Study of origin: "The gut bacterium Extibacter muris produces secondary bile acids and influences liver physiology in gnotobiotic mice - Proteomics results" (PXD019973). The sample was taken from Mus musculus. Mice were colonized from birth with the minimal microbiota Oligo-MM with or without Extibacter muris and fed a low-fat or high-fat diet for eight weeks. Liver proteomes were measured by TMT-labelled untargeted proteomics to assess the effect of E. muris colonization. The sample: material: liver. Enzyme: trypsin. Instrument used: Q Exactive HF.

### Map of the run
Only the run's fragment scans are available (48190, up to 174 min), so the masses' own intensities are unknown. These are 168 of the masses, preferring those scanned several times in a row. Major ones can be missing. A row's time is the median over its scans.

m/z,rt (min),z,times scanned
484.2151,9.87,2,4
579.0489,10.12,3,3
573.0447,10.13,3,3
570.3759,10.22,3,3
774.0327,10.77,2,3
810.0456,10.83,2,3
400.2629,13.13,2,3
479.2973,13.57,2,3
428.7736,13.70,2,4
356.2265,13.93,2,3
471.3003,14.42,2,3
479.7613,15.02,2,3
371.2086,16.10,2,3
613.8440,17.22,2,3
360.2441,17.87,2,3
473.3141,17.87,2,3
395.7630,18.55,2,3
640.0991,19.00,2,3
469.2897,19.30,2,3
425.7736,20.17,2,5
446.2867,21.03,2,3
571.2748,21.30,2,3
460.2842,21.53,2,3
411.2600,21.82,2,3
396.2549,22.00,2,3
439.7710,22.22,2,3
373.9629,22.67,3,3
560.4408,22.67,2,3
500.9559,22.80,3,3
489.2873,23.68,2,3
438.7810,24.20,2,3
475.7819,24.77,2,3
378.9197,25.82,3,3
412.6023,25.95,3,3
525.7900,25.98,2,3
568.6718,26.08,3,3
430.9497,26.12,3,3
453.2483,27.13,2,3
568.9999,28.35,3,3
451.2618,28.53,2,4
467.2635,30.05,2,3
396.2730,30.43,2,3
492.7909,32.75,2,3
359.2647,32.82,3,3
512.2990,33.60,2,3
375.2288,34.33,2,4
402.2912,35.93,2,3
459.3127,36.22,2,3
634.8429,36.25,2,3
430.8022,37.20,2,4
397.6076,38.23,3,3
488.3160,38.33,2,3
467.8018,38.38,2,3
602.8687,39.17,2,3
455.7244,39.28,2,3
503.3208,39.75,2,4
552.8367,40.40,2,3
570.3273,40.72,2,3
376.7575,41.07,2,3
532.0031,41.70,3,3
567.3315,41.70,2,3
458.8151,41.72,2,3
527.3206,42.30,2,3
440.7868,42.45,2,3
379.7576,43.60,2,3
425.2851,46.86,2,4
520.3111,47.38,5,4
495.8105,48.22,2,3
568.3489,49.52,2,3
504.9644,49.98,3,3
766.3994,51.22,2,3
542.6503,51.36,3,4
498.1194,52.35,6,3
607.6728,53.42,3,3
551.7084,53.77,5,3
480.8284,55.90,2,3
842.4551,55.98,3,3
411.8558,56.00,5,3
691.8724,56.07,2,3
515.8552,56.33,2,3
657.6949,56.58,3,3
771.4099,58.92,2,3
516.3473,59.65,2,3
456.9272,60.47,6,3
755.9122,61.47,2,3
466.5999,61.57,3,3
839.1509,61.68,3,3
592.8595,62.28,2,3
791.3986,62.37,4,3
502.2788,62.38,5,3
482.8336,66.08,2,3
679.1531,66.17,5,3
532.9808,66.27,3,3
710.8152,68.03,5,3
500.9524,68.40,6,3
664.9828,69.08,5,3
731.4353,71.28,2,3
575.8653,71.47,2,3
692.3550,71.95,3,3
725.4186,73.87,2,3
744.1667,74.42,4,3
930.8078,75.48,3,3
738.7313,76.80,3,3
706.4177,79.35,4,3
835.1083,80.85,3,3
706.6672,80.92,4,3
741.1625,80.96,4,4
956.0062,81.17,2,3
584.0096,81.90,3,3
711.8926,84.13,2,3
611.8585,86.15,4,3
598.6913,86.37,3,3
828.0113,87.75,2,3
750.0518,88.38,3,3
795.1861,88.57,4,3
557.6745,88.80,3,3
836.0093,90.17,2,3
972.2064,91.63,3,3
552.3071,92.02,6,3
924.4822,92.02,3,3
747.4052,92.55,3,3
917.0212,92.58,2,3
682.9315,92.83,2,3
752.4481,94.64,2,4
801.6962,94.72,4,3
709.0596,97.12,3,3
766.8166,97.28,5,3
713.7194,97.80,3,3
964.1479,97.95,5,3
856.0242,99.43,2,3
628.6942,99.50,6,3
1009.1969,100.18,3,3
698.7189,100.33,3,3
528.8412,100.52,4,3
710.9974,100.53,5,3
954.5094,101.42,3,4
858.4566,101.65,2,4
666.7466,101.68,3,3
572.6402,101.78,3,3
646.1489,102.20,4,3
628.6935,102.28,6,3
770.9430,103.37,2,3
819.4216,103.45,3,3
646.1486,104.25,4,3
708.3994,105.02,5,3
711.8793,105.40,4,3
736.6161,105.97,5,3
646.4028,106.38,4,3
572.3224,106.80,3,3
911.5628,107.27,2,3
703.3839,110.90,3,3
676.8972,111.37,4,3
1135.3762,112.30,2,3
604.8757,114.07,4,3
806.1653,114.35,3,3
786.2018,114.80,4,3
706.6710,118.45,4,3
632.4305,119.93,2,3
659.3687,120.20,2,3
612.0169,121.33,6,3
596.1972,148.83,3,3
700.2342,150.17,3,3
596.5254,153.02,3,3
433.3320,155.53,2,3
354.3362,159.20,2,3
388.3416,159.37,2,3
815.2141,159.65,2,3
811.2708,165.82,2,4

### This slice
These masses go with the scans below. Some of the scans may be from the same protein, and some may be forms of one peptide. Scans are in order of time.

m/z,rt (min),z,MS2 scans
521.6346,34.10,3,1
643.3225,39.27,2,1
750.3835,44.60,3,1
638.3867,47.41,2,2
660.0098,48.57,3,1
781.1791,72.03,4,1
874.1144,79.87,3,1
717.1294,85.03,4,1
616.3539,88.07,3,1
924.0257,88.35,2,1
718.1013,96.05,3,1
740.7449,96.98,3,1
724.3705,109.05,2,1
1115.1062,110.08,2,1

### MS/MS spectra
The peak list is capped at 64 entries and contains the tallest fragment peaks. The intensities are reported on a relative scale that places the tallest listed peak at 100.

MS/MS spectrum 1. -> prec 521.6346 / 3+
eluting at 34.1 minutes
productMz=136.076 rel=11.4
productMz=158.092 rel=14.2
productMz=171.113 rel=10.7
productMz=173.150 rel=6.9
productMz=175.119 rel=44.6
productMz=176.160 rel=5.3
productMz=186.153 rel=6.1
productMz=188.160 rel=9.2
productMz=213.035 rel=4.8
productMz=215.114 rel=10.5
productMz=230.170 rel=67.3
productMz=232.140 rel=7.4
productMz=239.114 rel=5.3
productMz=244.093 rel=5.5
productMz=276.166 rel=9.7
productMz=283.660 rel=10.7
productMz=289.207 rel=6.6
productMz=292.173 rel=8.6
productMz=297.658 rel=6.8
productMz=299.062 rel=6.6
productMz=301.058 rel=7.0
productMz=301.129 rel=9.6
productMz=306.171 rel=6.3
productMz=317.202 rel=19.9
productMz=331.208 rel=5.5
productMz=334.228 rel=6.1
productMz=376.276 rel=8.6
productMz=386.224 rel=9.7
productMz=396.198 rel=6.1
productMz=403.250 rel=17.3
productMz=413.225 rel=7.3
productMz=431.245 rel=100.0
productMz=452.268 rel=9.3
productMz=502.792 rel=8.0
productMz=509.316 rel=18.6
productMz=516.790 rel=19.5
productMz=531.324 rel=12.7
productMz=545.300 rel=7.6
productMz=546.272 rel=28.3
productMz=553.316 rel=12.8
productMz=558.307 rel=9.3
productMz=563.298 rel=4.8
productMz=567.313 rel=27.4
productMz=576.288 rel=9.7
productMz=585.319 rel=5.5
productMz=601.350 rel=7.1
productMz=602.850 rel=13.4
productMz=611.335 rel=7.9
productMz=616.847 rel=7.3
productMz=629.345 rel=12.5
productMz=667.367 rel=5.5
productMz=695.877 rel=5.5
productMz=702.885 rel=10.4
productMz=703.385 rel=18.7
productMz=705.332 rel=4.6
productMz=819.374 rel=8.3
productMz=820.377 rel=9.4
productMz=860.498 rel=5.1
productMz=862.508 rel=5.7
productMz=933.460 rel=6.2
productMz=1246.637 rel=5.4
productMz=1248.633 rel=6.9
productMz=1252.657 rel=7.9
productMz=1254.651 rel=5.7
Leading candidate: [TMT6plex]-SNDK[TMT6plex]ETVVGR, almost certain
From: Cation-dependent mannose-6-phosphate receptor (M6pr, P24668)
Peak identities:
158.09  y1-NH3
175.12  y1
215.11  y2-NH3
230.17  cleaved tag
232.14  y2
289.21  a1
317.20  b1
331.21  y3
403.25  a2
431.25  b2
452.27  b4++
509.32  y7++
516.79  b5++
531.32  y5
546.27  b3
558.31  b6-H2O++
567.31  b6++
616.85  b7++
703.39  internal-DK[TMT6plex]ET
Another precursor seems to contribute: [TMT6plex]-SNPTLNEYHTR, 3+, precursor 520.94. Ions: y2 276.17, y3 413.23, y4 576.29, b4 629.35, y5 705.33, y6 819.37

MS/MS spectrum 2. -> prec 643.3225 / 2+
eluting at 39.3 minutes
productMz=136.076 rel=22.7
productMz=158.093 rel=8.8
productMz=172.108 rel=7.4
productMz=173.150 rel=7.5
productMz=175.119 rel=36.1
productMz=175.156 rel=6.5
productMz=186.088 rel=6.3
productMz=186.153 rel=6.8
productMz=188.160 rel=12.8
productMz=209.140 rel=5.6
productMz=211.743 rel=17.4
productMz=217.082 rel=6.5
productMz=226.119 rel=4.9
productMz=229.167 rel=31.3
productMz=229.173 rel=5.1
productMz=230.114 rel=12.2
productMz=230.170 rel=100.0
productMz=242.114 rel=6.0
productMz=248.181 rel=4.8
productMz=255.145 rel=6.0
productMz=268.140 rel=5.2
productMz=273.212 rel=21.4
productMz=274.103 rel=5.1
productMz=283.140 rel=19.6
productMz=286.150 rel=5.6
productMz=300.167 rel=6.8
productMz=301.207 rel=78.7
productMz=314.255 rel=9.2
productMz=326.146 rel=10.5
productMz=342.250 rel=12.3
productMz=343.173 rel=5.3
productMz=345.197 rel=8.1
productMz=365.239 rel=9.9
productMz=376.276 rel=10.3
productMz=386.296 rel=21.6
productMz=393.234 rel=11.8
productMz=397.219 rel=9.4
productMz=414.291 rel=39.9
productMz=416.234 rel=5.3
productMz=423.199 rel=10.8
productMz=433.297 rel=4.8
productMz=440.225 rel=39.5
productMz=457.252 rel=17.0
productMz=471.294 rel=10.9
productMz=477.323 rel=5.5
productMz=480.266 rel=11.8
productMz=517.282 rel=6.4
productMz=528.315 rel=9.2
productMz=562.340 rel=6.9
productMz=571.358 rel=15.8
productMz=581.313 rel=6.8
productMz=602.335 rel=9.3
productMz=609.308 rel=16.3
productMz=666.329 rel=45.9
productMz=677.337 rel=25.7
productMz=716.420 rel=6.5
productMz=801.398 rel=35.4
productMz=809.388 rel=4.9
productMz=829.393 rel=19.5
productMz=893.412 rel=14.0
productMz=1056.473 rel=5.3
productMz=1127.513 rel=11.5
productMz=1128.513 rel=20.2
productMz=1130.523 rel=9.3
Leading candidate: [TMT6plex]-YSEGYPGQR, almost certain
From: Serine hydroxymethyltransferase, cytosolic (Shmt1, P50431)
Peak identities:
136.08  imm Y
158.09  y1-NH3
175.12  y1
230.17  cleaved tag
274.10  internal-SEG
283.14  internal-PGQ
286.15  y2-NH3
343.17  y3-NH3
365.24  a1
393.23  b1
440.23  y4-NH3
457.25  y4
480.27  b2
581.31  a3
609.31  b3
666.33  b4
677.34  y6
801.40  a5
829.39  b5
893.41  y8

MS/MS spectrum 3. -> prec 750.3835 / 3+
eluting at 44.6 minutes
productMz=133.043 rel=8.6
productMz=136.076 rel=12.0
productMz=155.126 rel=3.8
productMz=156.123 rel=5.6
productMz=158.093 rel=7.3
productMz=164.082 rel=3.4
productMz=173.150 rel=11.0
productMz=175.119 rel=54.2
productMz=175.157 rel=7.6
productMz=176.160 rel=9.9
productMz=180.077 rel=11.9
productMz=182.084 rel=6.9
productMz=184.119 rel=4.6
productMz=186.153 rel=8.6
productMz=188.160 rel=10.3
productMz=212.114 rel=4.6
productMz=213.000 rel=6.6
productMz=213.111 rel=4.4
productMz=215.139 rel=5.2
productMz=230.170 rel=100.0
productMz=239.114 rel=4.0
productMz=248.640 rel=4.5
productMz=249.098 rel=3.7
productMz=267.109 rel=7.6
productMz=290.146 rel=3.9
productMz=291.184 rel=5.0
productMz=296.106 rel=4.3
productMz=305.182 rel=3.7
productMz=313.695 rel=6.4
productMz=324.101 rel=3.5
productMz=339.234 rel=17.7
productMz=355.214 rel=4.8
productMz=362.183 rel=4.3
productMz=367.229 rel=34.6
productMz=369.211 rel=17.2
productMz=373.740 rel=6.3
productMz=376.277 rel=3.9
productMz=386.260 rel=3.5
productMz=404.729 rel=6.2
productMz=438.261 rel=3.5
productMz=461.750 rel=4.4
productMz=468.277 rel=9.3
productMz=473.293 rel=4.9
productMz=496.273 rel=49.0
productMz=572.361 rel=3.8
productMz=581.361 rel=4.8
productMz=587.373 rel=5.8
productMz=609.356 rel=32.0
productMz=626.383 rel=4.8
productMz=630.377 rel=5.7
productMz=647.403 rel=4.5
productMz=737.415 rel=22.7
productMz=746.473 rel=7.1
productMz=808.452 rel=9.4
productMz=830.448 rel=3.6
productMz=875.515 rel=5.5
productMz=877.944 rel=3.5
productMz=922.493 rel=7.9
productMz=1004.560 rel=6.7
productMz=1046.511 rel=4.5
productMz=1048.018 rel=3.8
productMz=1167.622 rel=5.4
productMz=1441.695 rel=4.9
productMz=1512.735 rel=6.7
Leading candidate: [TMT6plex]-HELQANC[Carbamidomethyl]YEEVK[TMT6plex]DR, almost certain
From: Cofilin-1 (Cfl1, P18760)
Peak identities:
133.04  imm C(cam)
136.08  imm Y
158.09  y1-NH3
175.12  y1
184.12  b1++
230.17  cleaved tag
248.64  b2++
290.15  y2
296.11  internal-C[Carbamidomethyl]Y-CO
305.18  b3++
324.10  internal-C[Carbamidomethyl]Y
339.23  a1
367.23  b1
369.21  b4++
373.74  y4++
404.73  b5++
438.26  y5++
461.75  b6++
468.28  a2
473.29  internal-K[TMT6plex]D
496.27  b2
572.36  internal-VK[TMT6plex]D
581.36  a3
609.36  b3
630.38  y3-NH3
647.40  y3
737.42  b4
746.47  y4
808.45  b5
875.52  y5
922.49  b6
1004.56  y6
1167.62  y7
1441.70  y9
1512.74  y10

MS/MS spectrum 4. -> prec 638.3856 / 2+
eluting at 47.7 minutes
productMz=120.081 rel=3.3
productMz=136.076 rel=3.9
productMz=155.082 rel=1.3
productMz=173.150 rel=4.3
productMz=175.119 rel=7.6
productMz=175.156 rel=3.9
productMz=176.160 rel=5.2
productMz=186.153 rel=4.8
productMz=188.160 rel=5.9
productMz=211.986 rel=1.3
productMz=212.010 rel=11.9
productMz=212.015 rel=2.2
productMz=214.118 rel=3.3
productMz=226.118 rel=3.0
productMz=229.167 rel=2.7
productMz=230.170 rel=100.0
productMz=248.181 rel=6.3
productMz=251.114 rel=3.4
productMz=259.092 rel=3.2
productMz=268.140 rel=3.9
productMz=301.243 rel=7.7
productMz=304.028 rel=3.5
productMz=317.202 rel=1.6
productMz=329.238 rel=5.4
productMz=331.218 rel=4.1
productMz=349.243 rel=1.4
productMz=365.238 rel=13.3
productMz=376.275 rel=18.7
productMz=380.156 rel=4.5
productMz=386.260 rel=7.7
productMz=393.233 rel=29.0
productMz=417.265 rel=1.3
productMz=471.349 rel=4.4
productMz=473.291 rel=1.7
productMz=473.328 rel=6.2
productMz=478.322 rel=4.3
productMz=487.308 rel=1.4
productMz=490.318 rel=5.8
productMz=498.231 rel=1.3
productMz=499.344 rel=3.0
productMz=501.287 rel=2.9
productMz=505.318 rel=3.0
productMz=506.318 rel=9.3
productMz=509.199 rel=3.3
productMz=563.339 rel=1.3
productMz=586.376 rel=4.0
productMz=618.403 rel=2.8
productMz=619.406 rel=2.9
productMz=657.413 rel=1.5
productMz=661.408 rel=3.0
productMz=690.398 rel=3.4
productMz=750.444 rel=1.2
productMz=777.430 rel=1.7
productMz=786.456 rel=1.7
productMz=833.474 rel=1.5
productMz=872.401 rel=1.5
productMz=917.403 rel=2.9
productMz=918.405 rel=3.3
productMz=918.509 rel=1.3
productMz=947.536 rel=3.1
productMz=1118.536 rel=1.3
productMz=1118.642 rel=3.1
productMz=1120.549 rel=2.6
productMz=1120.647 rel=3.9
Leading candidate: [TMT6plex]-VGISAENK[TMT6plex], almost certain
From: PSME3-interacting protein (Psme3ip1, Q91WE2)
Peak identities:
230.17  cleaved tag
301.24  a1
329.24  b1
376.28  y1
386.26  b2
471.35  a3
473.29  y2-NH3
490.32  y2
499.34  b3
586.38  b4
657.41  b5
690.40  y4
777.43  y5
786.46  b6
947.54  y7

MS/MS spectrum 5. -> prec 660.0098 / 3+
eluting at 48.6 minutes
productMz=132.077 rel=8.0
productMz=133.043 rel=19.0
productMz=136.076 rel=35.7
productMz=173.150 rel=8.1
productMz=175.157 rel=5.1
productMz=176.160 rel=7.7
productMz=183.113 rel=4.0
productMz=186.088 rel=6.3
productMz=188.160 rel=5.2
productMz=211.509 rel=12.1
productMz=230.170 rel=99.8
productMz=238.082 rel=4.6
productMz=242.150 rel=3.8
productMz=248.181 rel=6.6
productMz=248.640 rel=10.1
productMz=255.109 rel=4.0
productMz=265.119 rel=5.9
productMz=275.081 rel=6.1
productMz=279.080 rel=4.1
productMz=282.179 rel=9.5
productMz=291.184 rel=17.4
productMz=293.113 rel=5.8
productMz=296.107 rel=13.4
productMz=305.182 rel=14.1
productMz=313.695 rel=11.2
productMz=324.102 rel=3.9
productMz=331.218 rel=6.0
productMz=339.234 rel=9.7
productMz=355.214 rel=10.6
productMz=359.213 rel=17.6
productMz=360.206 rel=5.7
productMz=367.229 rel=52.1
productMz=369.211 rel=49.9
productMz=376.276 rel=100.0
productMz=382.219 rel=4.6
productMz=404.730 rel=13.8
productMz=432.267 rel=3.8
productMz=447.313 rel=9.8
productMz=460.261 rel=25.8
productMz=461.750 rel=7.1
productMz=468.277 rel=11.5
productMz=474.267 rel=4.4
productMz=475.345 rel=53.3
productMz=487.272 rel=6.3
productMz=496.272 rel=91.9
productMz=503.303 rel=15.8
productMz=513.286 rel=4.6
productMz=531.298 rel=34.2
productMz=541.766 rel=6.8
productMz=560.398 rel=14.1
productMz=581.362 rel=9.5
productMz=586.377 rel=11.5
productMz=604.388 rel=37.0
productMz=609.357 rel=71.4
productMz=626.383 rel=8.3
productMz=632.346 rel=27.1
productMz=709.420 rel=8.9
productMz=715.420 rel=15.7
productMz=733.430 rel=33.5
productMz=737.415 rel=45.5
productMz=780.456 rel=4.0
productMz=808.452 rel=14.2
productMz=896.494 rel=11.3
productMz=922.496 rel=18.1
Against scan 3, this peptide measures about 271.12 Da lighter. Recurring here: that scan's b3, b3++, b4, b4++, b5, b5++, b6 and b6++. Shifted by that mass: that scan's y3 to 376.28 (y1 here), y4 to 475.35 (y2 here), y5 to 604.39 (y3 here), y6 to 733.43 (y4 here), y7 to 896.49 (y5 here).
Leading candidate: [TMT6plex]-HELQANC[Carbamidomethyl]YEEVK[TMT6plex], almost certain
From: Cofilin-1 (Cfl1, P18760)
Peak identities:
133.04  imm C(cam)
136.08  imm Y
186.09  internal-AN
230.17  cleaved tag
242.15  internal-LQ
248.64  b2++
265.12  internal-YE-CO
275.08  internal-NC[Carbamidomethyl]
293.11  internal-YE
296.11  internal-C[Carbamidomethyl]Y-CO
305.18  b3++
324.10  internal-C[Carbamidomethyl]Y
339.23  a1
360.21  b4-H2O++
367.23  b1
369.21  b4++
376.28  y1
404.73  b5++
461.75  b6++
468.28  a2
475.35  y2
496.27  b2
541.77  b7++
581.36  a3
586.38  y3-H2O
604.39  y3
609.36  b3
709.42  a4
715.42  y4-H2O
733.43  y4
737.42  b4
780.46  a5
808.45  b5
896.49  y5
922.50  b6

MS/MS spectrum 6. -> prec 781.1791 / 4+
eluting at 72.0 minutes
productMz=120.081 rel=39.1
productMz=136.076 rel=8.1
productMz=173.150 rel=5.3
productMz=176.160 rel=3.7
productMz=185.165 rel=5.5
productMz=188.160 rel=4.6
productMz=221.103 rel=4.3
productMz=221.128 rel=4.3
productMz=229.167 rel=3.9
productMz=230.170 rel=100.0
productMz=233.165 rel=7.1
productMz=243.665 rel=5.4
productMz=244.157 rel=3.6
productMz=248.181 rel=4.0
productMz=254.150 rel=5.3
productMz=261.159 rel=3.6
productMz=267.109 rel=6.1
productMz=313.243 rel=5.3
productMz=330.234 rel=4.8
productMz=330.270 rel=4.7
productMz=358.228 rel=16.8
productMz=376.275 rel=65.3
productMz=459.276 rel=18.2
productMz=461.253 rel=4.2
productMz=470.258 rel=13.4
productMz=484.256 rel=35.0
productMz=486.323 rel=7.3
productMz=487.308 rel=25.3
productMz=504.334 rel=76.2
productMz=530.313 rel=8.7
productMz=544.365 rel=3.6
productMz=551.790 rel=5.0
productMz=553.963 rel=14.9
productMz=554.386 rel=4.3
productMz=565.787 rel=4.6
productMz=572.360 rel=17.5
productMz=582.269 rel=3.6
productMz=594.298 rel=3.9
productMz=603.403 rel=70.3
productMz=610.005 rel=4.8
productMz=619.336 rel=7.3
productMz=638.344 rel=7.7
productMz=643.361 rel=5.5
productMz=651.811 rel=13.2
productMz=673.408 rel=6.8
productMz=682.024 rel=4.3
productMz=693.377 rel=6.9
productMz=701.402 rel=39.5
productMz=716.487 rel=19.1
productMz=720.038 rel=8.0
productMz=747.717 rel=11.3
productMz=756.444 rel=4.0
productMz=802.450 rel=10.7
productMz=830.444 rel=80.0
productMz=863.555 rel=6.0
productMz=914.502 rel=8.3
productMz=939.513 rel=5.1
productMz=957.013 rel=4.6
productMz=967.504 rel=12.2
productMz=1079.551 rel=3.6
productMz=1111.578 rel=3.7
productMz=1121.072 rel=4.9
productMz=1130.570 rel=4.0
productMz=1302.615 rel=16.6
Leading candidate: [TMT6plex]-QTLEEHYGDK[TMT6plex]PVGMGGTFIVQK[TMT6plex], almost certain
From: Ester hydrolase C11orf54 homolog (Q91V76)
Peak identities:
120.08  imm F
136.08  imm Y
230.17  cleaved tag
233.17  internal-FI-CO
244.16  y2-NH3++
254.15  internal-PVG
261.16  internal-FI
267.11  internal-EH
330.23  a1
358.23  b1
376.28  y1
459.28  b2
484.26  b6++
486.32  y2-H2O
487.31  y2-NH3
504.33  y2
530.31  internal-GDK[TMT6plex]
544.37  a3
553.96  b10+++
554.39  internal-K[TMT6plex]PV
565.79  b7++
572.36  b3
594.30  b8++
603.40  y3
619.34  b12+++
638.34  b13+++
651.81  b9++
673.41  a4
682.02  b14+++
693.38  internal-YGDK[TMT6plex]
701.40  b4
716.49  y4
720.04  b16+++
802.45  a5
830.44  b5
863.56  y5
939.51  a6
957.01  b13++
967.50  b6
1079.55  b16++
1121.07  b17-H2O++
1130.57  b7
1302.62  b9

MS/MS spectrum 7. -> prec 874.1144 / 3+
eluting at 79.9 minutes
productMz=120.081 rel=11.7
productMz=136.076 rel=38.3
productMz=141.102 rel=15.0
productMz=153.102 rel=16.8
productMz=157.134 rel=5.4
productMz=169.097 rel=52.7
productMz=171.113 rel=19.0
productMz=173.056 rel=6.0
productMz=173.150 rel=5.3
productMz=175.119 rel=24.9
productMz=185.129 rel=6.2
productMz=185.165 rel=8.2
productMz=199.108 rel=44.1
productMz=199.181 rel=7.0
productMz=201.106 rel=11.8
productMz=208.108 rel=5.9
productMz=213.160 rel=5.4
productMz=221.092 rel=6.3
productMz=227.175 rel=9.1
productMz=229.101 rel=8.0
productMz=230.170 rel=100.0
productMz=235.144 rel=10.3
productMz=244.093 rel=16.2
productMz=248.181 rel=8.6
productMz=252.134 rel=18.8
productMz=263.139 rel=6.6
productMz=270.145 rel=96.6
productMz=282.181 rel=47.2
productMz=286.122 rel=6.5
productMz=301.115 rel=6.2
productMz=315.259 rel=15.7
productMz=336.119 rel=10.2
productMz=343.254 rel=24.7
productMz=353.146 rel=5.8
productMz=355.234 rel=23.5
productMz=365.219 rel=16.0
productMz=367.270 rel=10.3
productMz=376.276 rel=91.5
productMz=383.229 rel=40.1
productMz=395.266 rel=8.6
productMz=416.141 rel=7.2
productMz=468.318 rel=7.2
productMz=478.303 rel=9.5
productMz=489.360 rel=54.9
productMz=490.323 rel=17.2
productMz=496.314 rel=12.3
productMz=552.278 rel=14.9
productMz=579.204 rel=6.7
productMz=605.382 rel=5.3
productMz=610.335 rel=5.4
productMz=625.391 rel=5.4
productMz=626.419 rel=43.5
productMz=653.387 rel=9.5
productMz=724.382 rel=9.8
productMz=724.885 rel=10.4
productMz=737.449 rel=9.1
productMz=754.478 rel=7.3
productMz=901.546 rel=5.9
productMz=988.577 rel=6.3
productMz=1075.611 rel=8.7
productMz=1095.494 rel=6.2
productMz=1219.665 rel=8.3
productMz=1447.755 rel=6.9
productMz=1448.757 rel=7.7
Leading candidate: TPALIVYGDQDPMGSSSFQHLK[TMT6plex], almost certain
From: Putative protein-lysine deacylase ABHD14B (Abhd14b, Q8VCR7)
Peak identities:
120.08  imm F
136.08  imm Y
141.10  internal-PA-CO
157.13  internal-AL-CO
169.10  internal-PA
171.11  a2
173.06  internal-GD
185.13  internal-AL
185.17  internal-IV-CO
199.11  b2
199.18  internal-LI-CO
201.11  internal-PM-CO
213.16  internal-IV
221.09  internal-YG
227.18  internal-LI
229.10  internal-PM
230.17  cleaved tag
235.14  internal-VY-CO
244.09  internal-DQ
252.13  b3-H2O
263.14  internal-VY
270.15  b3
282.18  internal-PAL
286.12  internal-PMG
301.12  internal-GDQ
336.12  internal-YGD
355.23  a4
365.22  b4-H2O
376.28  y1
383.23  b4
395.27  internal-PALI
416.14  internal-GDQD
468.32  a5
478.30  b5-H2O
489.36  y2
496.31  b5
610.34  y9++
626.42  y3
724.38  y11++
724.89  y11++ isotope
737.45  y4-NH3
754.48  y4
901.55  y5
988.58  y6
1075.61  y7
1219.67  y9
1447.76  y11
1448.76  y11 isotope

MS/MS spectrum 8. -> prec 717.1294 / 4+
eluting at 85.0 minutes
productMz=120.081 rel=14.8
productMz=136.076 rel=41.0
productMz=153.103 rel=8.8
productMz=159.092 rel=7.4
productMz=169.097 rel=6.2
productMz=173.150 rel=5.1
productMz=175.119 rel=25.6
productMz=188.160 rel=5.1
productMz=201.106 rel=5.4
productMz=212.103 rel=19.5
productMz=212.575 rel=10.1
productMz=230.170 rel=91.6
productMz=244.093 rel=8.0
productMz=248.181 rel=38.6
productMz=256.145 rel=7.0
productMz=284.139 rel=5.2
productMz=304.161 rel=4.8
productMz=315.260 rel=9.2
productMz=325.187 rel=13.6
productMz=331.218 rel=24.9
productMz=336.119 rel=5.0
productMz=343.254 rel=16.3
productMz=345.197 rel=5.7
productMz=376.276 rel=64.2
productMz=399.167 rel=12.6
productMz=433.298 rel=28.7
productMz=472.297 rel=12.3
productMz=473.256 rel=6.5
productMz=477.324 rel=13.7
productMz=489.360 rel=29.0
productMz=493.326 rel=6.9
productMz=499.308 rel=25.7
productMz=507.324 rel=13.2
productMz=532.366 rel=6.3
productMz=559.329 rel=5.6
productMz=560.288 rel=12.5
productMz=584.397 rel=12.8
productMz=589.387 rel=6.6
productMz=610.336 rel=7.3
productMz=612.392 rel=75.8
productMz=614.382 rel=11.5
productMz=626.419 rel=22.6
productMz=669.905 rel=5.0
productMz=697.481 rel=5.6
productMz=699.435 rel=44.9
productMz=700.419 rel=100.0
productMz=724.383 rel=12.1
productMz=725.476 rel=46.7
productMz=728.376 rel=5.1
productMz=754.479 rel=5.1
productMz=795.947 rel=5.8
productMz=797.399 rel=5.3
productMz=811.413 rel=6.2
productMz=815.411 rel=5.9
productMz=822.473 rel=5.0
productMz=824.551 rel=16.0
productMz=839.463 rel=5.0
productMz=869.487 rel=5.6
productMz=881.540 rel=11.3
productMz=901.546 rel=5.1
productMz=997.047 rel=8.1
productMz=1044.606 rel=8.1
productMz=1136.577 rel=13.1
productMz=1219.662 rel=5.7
Against scan 7, this peptide measures about 245.17 Da heavier. Recurring here: scan 7's y1, y2, y3, y4, y5, y9 and y9++.
Leading candidate: [TMT6plex]-TPALIVYGDQDPM[Oxidation]GSSSFQHLK[TMT6plex], almost certain
From: Putative protein-lysine deacylase ABHD14B (Abhd14b, Q8VCR7)
Peak identities:
120.08  imm F
136.08  imm Y
230.17  cleaved tag
331.22  b1
336.12  internal-YGD
376.28  y1
489.36  y2
499.31  b3
584.40  a4
610.34  y9++
612.39  b4
626.42  y3
697.48  a5
725.48  b5
754.48  y4
824.55  b6
901.55  y5
1219.66  y9

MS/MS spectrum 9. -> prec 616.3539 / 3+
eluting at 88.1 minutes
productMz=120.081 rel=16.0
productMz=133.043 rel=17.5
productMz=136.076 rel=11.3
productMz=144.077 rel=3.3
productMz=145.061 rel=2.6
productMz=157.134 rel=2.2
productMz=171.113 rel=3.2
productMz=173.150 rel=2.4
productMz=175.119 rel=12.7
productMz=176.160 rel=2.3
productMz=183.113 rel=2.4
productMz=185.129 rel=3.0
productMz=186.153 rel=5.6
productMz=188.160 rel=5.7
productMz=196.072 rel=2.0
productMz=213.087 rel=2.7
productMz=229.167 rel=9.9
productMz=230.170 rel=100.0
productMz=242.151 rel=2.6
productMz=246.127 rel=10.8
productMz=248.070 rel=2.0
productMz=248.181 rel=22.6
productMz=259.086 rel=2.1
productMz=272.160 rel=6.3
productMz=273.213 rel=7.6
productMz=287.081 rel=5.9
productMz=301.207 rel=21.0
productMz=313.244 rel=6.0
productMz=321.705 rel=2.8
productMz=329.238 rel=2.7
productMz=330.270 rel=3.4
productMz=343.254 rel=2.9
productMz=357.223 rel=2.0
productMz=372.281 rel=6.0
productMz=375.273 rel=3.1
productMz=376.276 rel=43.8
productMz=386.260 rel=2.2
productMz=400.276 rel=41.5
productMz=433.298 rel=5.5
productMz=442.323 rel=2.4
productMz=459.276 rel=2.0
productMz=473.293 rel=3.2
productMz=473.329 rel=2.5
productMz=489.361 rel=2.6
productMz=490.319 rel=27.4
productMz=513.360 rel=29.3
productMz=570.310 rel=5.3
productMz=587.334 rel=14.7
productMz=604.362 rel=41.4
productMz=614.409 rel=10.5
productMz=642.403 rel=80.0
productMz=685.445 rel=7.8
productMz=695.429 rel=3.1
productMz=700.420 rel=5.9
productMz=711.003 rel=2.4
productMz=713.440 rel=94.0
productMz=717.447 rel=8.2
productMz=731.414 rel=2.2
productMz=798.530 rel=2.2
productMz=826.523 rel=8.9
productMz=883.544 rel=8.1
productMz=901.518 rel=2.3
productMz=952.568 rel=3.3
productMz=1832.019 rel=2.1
Leading candidate: [TMT6plex]-AVLEALGSC[Carbamidomethyl]LNNK[TMT6plex], almost certain
From: Serine hydroxymethyltransferase, cytosolic (Shmt1, P50431)
Peak identities:
133.04  imm C(cam)
145.06  internal-GS
157.13  internal-AL-CO
171.11  internal-LG
185.13  internal-AL
230.17  cleaved tag
242.15  internal-ALG
248.07  internal-SC[Carbamidomethyl]
273.21  a1
301.21  b1
372.28  a2
376.28  y1
400.28  b2
473.29  y2-NH3
490.32  y2
513.36  b3
587.33  y3-NH3
604.36  y3
614.41  a4
642.40  b4
685.45  a5
695.43  b5-H2O
700.42  y4-NH3
713.44  b5
717.45  y4
798.53  a6
826.52  b6
883.54  b7
952.57  b8-H2O

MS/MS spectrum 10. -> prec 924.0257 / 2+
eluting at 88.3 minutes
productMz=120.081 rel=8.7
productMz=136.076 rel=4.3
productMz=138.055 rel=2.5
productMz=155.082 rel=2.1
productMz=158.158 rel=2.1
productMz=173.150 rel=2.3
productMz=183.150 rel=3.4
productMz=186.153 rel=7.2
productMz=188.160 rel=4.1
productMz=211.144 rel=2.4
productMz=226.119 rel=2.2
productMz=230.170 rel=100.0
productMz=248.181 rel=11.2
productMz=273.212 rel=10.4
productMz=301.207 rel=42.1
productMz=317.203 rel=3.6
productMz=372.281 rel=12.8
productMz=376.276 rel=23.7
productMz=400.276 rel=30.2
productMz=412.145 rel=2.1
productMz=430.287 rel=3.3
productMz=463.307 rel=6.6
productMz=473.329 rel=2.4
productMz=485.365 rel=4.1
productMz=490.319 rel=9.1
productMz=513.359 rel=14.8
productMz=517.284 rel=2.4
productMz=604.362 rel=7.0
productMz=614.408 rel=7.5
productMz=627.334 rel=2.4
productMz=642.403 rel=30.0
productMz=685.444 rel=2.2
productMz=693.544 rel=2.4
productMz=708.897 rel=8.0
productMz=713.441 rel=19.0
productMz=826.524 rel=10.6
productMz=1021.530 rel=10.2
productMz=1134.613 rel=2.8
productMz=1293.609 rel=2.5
Same neutral mass as scan 9, at another charge and at about the same time. Shared peaks include that scan's b2, b3, b4, b5, b6, y1, y2 and y3.
Leading candidate: [TMT6plex]-AVLEALGSC[Carbamidomethyl]LNNK[TMT6plex], almost certain
From: Serine hydroxymethyltransferase, cytosolic (Shmt1, P50431)
Peak identities:
230.17  cleaved tag
273.21  a1
301.21  b1
372.28  a2
376.28  y1
400.28  b2
485.37  a3
490.32  y2
513.36  b3
604.36  y3
614.41  a4
642.40  b4
685.44  a5
713.44  b5
826.52  b6
1021.53  y7
1134.61  y8

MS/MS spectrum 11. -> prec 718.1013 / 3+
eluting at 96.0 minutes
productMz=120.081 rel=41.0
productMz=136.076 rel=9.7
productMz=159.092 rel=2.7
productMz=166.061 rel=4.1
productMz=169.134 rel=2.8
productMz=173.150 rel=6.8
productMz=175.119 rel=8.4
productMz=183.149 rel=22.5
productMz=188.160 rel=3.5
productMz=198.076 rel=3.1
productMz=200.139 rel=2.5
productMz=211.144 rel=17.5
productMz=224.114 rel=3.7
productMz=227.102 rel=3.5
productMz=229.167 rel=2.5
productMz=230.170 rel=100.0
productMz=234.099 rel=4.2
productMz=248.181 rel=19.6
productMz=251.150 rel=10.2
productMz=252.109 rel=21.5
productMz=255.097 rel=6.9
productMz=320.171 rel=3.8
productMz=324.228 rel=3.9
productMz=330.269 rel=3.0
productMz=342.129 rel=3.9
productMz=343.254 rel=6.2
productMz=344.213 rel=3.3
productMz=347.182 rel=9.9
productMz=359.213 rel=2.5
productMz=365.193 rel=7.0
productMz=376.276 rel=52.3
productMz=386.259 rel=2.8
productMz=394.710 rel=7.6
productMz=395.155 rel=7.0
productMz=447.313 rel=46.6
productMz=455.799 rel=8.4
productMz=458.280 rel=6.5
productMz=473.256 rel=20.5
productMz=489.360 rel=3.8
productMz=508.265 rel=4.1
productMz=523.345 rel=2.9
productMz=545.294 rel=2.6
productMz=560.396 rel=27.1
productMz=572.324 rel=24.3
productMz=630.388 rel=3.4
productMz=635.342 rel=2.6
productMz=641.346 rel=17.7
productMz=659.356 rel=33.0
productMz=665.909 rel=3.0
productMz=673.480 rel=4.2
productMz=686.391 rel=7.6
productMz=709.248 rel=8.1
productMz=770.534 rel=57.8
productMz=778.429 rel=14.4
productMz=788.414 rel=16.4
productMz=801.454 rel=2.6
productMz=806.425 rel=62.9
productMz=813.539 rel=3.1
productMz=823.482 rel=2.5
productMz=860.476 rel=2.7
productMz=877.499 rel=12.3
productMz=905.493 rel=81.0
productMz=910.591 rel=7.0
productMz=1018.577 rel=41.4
Leading candidate: [TMT6plex]-NEVSFVIHNLPIIAK[TMT6plex], almost certain
From: Selenide, water dikinase 2 (Sephs2, P97364)
Peak identities:
120.08  imm F
183.15  internal-LP-CO
211.14  internal-LP
224.11  internal-HN-CO
230.17  cleaved tag
251.15  internal-IH
252.11  internal-HN
324.23  internal-LPI
344.21  b1
365.19  internal-IHN
376.28  y1
447.31  y2
473.26  b2
560.40  y3
572.32  b3
635.34  b9++
641.35  b4-H2O
659.36  b4
673.48  y4
770.53  y5
778.43  a5
788.41  b5-H2O
806.43  b5
877.50  a6
905.49  b6
1018.58  b7

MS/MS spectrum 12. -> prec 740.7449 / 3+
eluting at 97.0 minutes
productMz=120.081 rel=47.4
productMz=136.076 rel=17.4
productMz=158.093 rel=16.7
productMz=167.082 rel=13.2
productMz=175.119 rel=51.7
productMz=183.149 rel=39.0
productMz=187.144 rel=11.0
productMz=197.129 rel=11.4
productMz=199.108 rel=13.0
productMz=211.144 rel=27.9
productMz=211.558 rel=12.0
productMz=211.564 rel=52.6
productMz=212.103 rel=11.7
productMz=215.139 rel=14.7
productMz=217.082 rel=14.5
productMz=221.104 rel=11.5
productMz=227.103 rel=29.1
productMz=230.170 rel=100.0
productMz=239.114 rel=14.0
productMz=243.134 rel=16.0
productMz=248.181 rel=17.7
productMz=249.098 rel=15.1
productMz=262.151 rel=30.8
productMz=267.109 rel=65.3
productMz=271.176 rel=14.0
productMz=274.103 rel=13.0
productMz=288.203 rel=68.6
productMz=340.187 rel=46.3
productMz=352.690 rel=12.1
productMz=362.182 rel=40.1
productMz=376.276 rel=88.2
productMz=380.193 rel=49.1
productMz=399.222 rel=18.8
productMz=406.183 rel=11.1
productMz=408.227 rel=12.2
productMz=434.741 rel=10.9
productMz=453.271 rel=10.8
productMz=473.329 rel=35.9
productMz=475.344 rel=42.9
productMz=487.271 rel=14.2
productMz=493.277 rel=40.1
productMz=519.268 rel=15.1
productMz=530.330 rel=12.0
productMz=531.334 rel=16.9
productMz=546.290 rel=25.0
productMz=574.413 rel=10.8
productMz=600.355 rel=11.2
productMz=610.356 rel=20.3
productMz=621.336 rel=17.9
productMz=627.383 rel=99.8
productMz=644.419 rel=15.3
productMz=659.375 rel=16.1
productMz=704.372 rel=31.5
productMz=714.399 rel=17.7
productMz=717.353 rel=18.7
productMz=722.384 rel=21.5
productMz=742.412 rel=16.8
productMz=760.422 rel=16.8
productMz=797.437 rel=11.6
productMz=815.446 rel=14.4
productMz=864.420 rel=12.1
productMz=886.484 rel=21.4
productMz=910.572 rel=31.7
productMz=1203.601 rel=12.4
Leading candidate: [TMT6plex]-QELNTAMSQVVDTVVK[TMT6plex], highly likely
From: Prospero homeobox protein 1 (Prox1, P48437)
Peak identities:
230.17  cleaved tag
376.28  y1
475.34  y2
487.27  b2
574.41  y3
600.36  b3
714.40  b4
797.44  b5-H2O
815.45  b5
886.48  b6

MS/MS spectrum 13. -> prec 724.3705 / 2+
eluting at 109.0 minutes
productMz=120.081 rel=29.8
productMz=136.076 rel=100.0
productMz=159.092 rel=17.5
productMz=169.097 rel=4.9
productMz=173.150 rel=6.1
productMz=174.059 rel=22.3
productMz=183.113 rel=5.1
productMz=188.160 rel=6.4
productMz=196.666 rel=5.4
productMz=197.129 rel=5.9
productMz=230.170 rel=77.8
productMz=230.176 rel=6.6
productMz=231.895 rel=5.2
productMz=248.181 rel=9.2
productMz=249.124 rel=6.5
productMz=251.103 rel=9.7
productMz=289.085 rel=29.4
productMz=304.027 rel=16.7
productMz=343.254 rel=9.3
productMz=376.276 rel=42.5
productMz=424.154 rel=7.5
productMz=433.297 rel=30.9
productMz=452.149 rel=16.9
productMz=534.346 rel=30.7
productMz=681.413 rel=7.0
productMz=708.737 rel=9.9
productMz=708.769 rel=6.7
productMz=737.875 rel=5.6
Leading candidate: [Acetyl]-MDYLTTFTGK[TMT6plex], almost certain
From: Oxidation resistance protein 1 (Oxr1, E9Q0A7)
Peak identities:
120.08  imm F
136.08  imm Y
174.06  b1
230.17  cleaved tag
249.12  internal-TF
289.09  b2
376.28  y1
424.15  a3
433.30  y2
452.15  b3
534.35  y3
681.41  y4

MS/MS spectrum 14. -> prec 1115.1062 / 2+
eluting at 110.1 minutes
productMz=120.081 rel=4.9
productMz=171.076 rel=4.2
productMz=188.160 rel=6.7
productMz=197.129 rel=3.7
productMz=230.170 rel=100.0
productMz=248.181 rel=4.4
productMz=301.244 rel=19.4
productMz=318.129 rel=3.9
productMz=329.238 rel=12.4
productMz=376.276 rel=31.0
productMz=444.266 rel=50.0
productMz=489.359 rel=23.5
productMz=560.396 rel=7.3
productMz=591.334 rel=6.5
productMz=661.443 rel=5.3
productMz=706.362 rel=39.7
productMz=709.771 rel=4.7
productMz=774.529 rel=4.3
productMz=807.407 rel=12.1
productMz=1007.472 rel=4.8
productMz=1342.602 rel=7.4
Leading candidate: [TMT6plex]-VDFDTMSTTDLLTALK[TMT6plex], almost certain
From: UDP-glucuronosyltransferase (Ugt2b1, Q8R084)
Peak identities:
120.08  imm F
230.17  cleaved tag
301.24  a1
318.13  internal-TTD
329.24  b1
376.28  y1
444.27  b2
489.36  y2
560.40  y3
591.33  b3
661.44  y4
706.36  b4
774.53  y5
807.41  b5
1007.47  b7-H2O
1342.60  b10

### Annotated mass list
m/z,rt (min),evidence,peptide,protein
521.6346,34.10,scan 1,[TMT6plex]-SNDK[TMT6plex]ETVVGR,M6pr
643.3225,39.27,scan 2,[TMT6plex]-YSEGYPGQR,Shmt1
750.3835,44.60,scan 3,[TMT6plex]-HELQANC[Carbamidomethyl]YEEVK[TMT6plex]DR,Cfl1
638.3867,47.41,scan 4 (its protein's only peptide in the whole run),[TMT6plex]-VGISAENK[TMT6plex],Psme3ip1 (rests on one peptide)
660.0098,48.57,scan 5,[TMT6plex]-HELQANC[Carbamidomethyl]YEEVK[TMT6plex],Cfl1
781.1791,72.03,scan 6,[TMT6plex]-QTLEEHYGDK[TMT6plex]PVGMGGTFIVQK[TMT6plex],Ester hydrolase C11orf54 homolog (Q91V76)
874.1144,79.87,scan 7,TPALIVYGDQDPMGSSSFQHLK[TMT6plex],Abhd14b
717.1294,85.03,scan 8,[TMT6plex]-TPALIVYGDQDPM[Oxidation]GSSSFQHLK[TMT6plex],Abhd14b
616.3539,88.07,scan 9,[TMT6plex]-AVLEALGSC[Carbamidomethyl]LNNK[TMT6plex],Shmt1
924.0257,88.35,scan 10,[TMT6plex]-AVLEALGSC[Carbamidomethyl]LNNK[TMT6plex],Shmt1
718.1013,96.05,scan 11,[TMT6plex]-NEVSFVIHNLPIIAK[TMT6plex],Sephs2
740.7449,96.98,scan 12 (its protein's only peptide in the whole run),[TMT6plex]-QELNTAMSQVVDTVVK[TMT6plex],Prox1 (rests on one peptide)
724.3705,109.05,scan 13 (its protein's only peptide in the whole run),[Acetyl]-MDYLTTFTGK[TMT6plex],Oxr1 (rests on one peptide)
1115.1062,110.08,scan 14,[TMT6plex]-VDFDTMSTTDLLTALK[TMT6plex],Ugt2b1

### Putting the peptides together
- Scans 2, 9 and 10: 2 peptides of Serine hydroxymethyltransferase, cytosolic (Shmt1, P50431). These scans cover residues 54-75 of its 478 residues.
- Scans 3 and 5: 2 peptides of Cofilin-1 (Cfl1, P18760). These scans cover residues 133-146 of its 166 residues.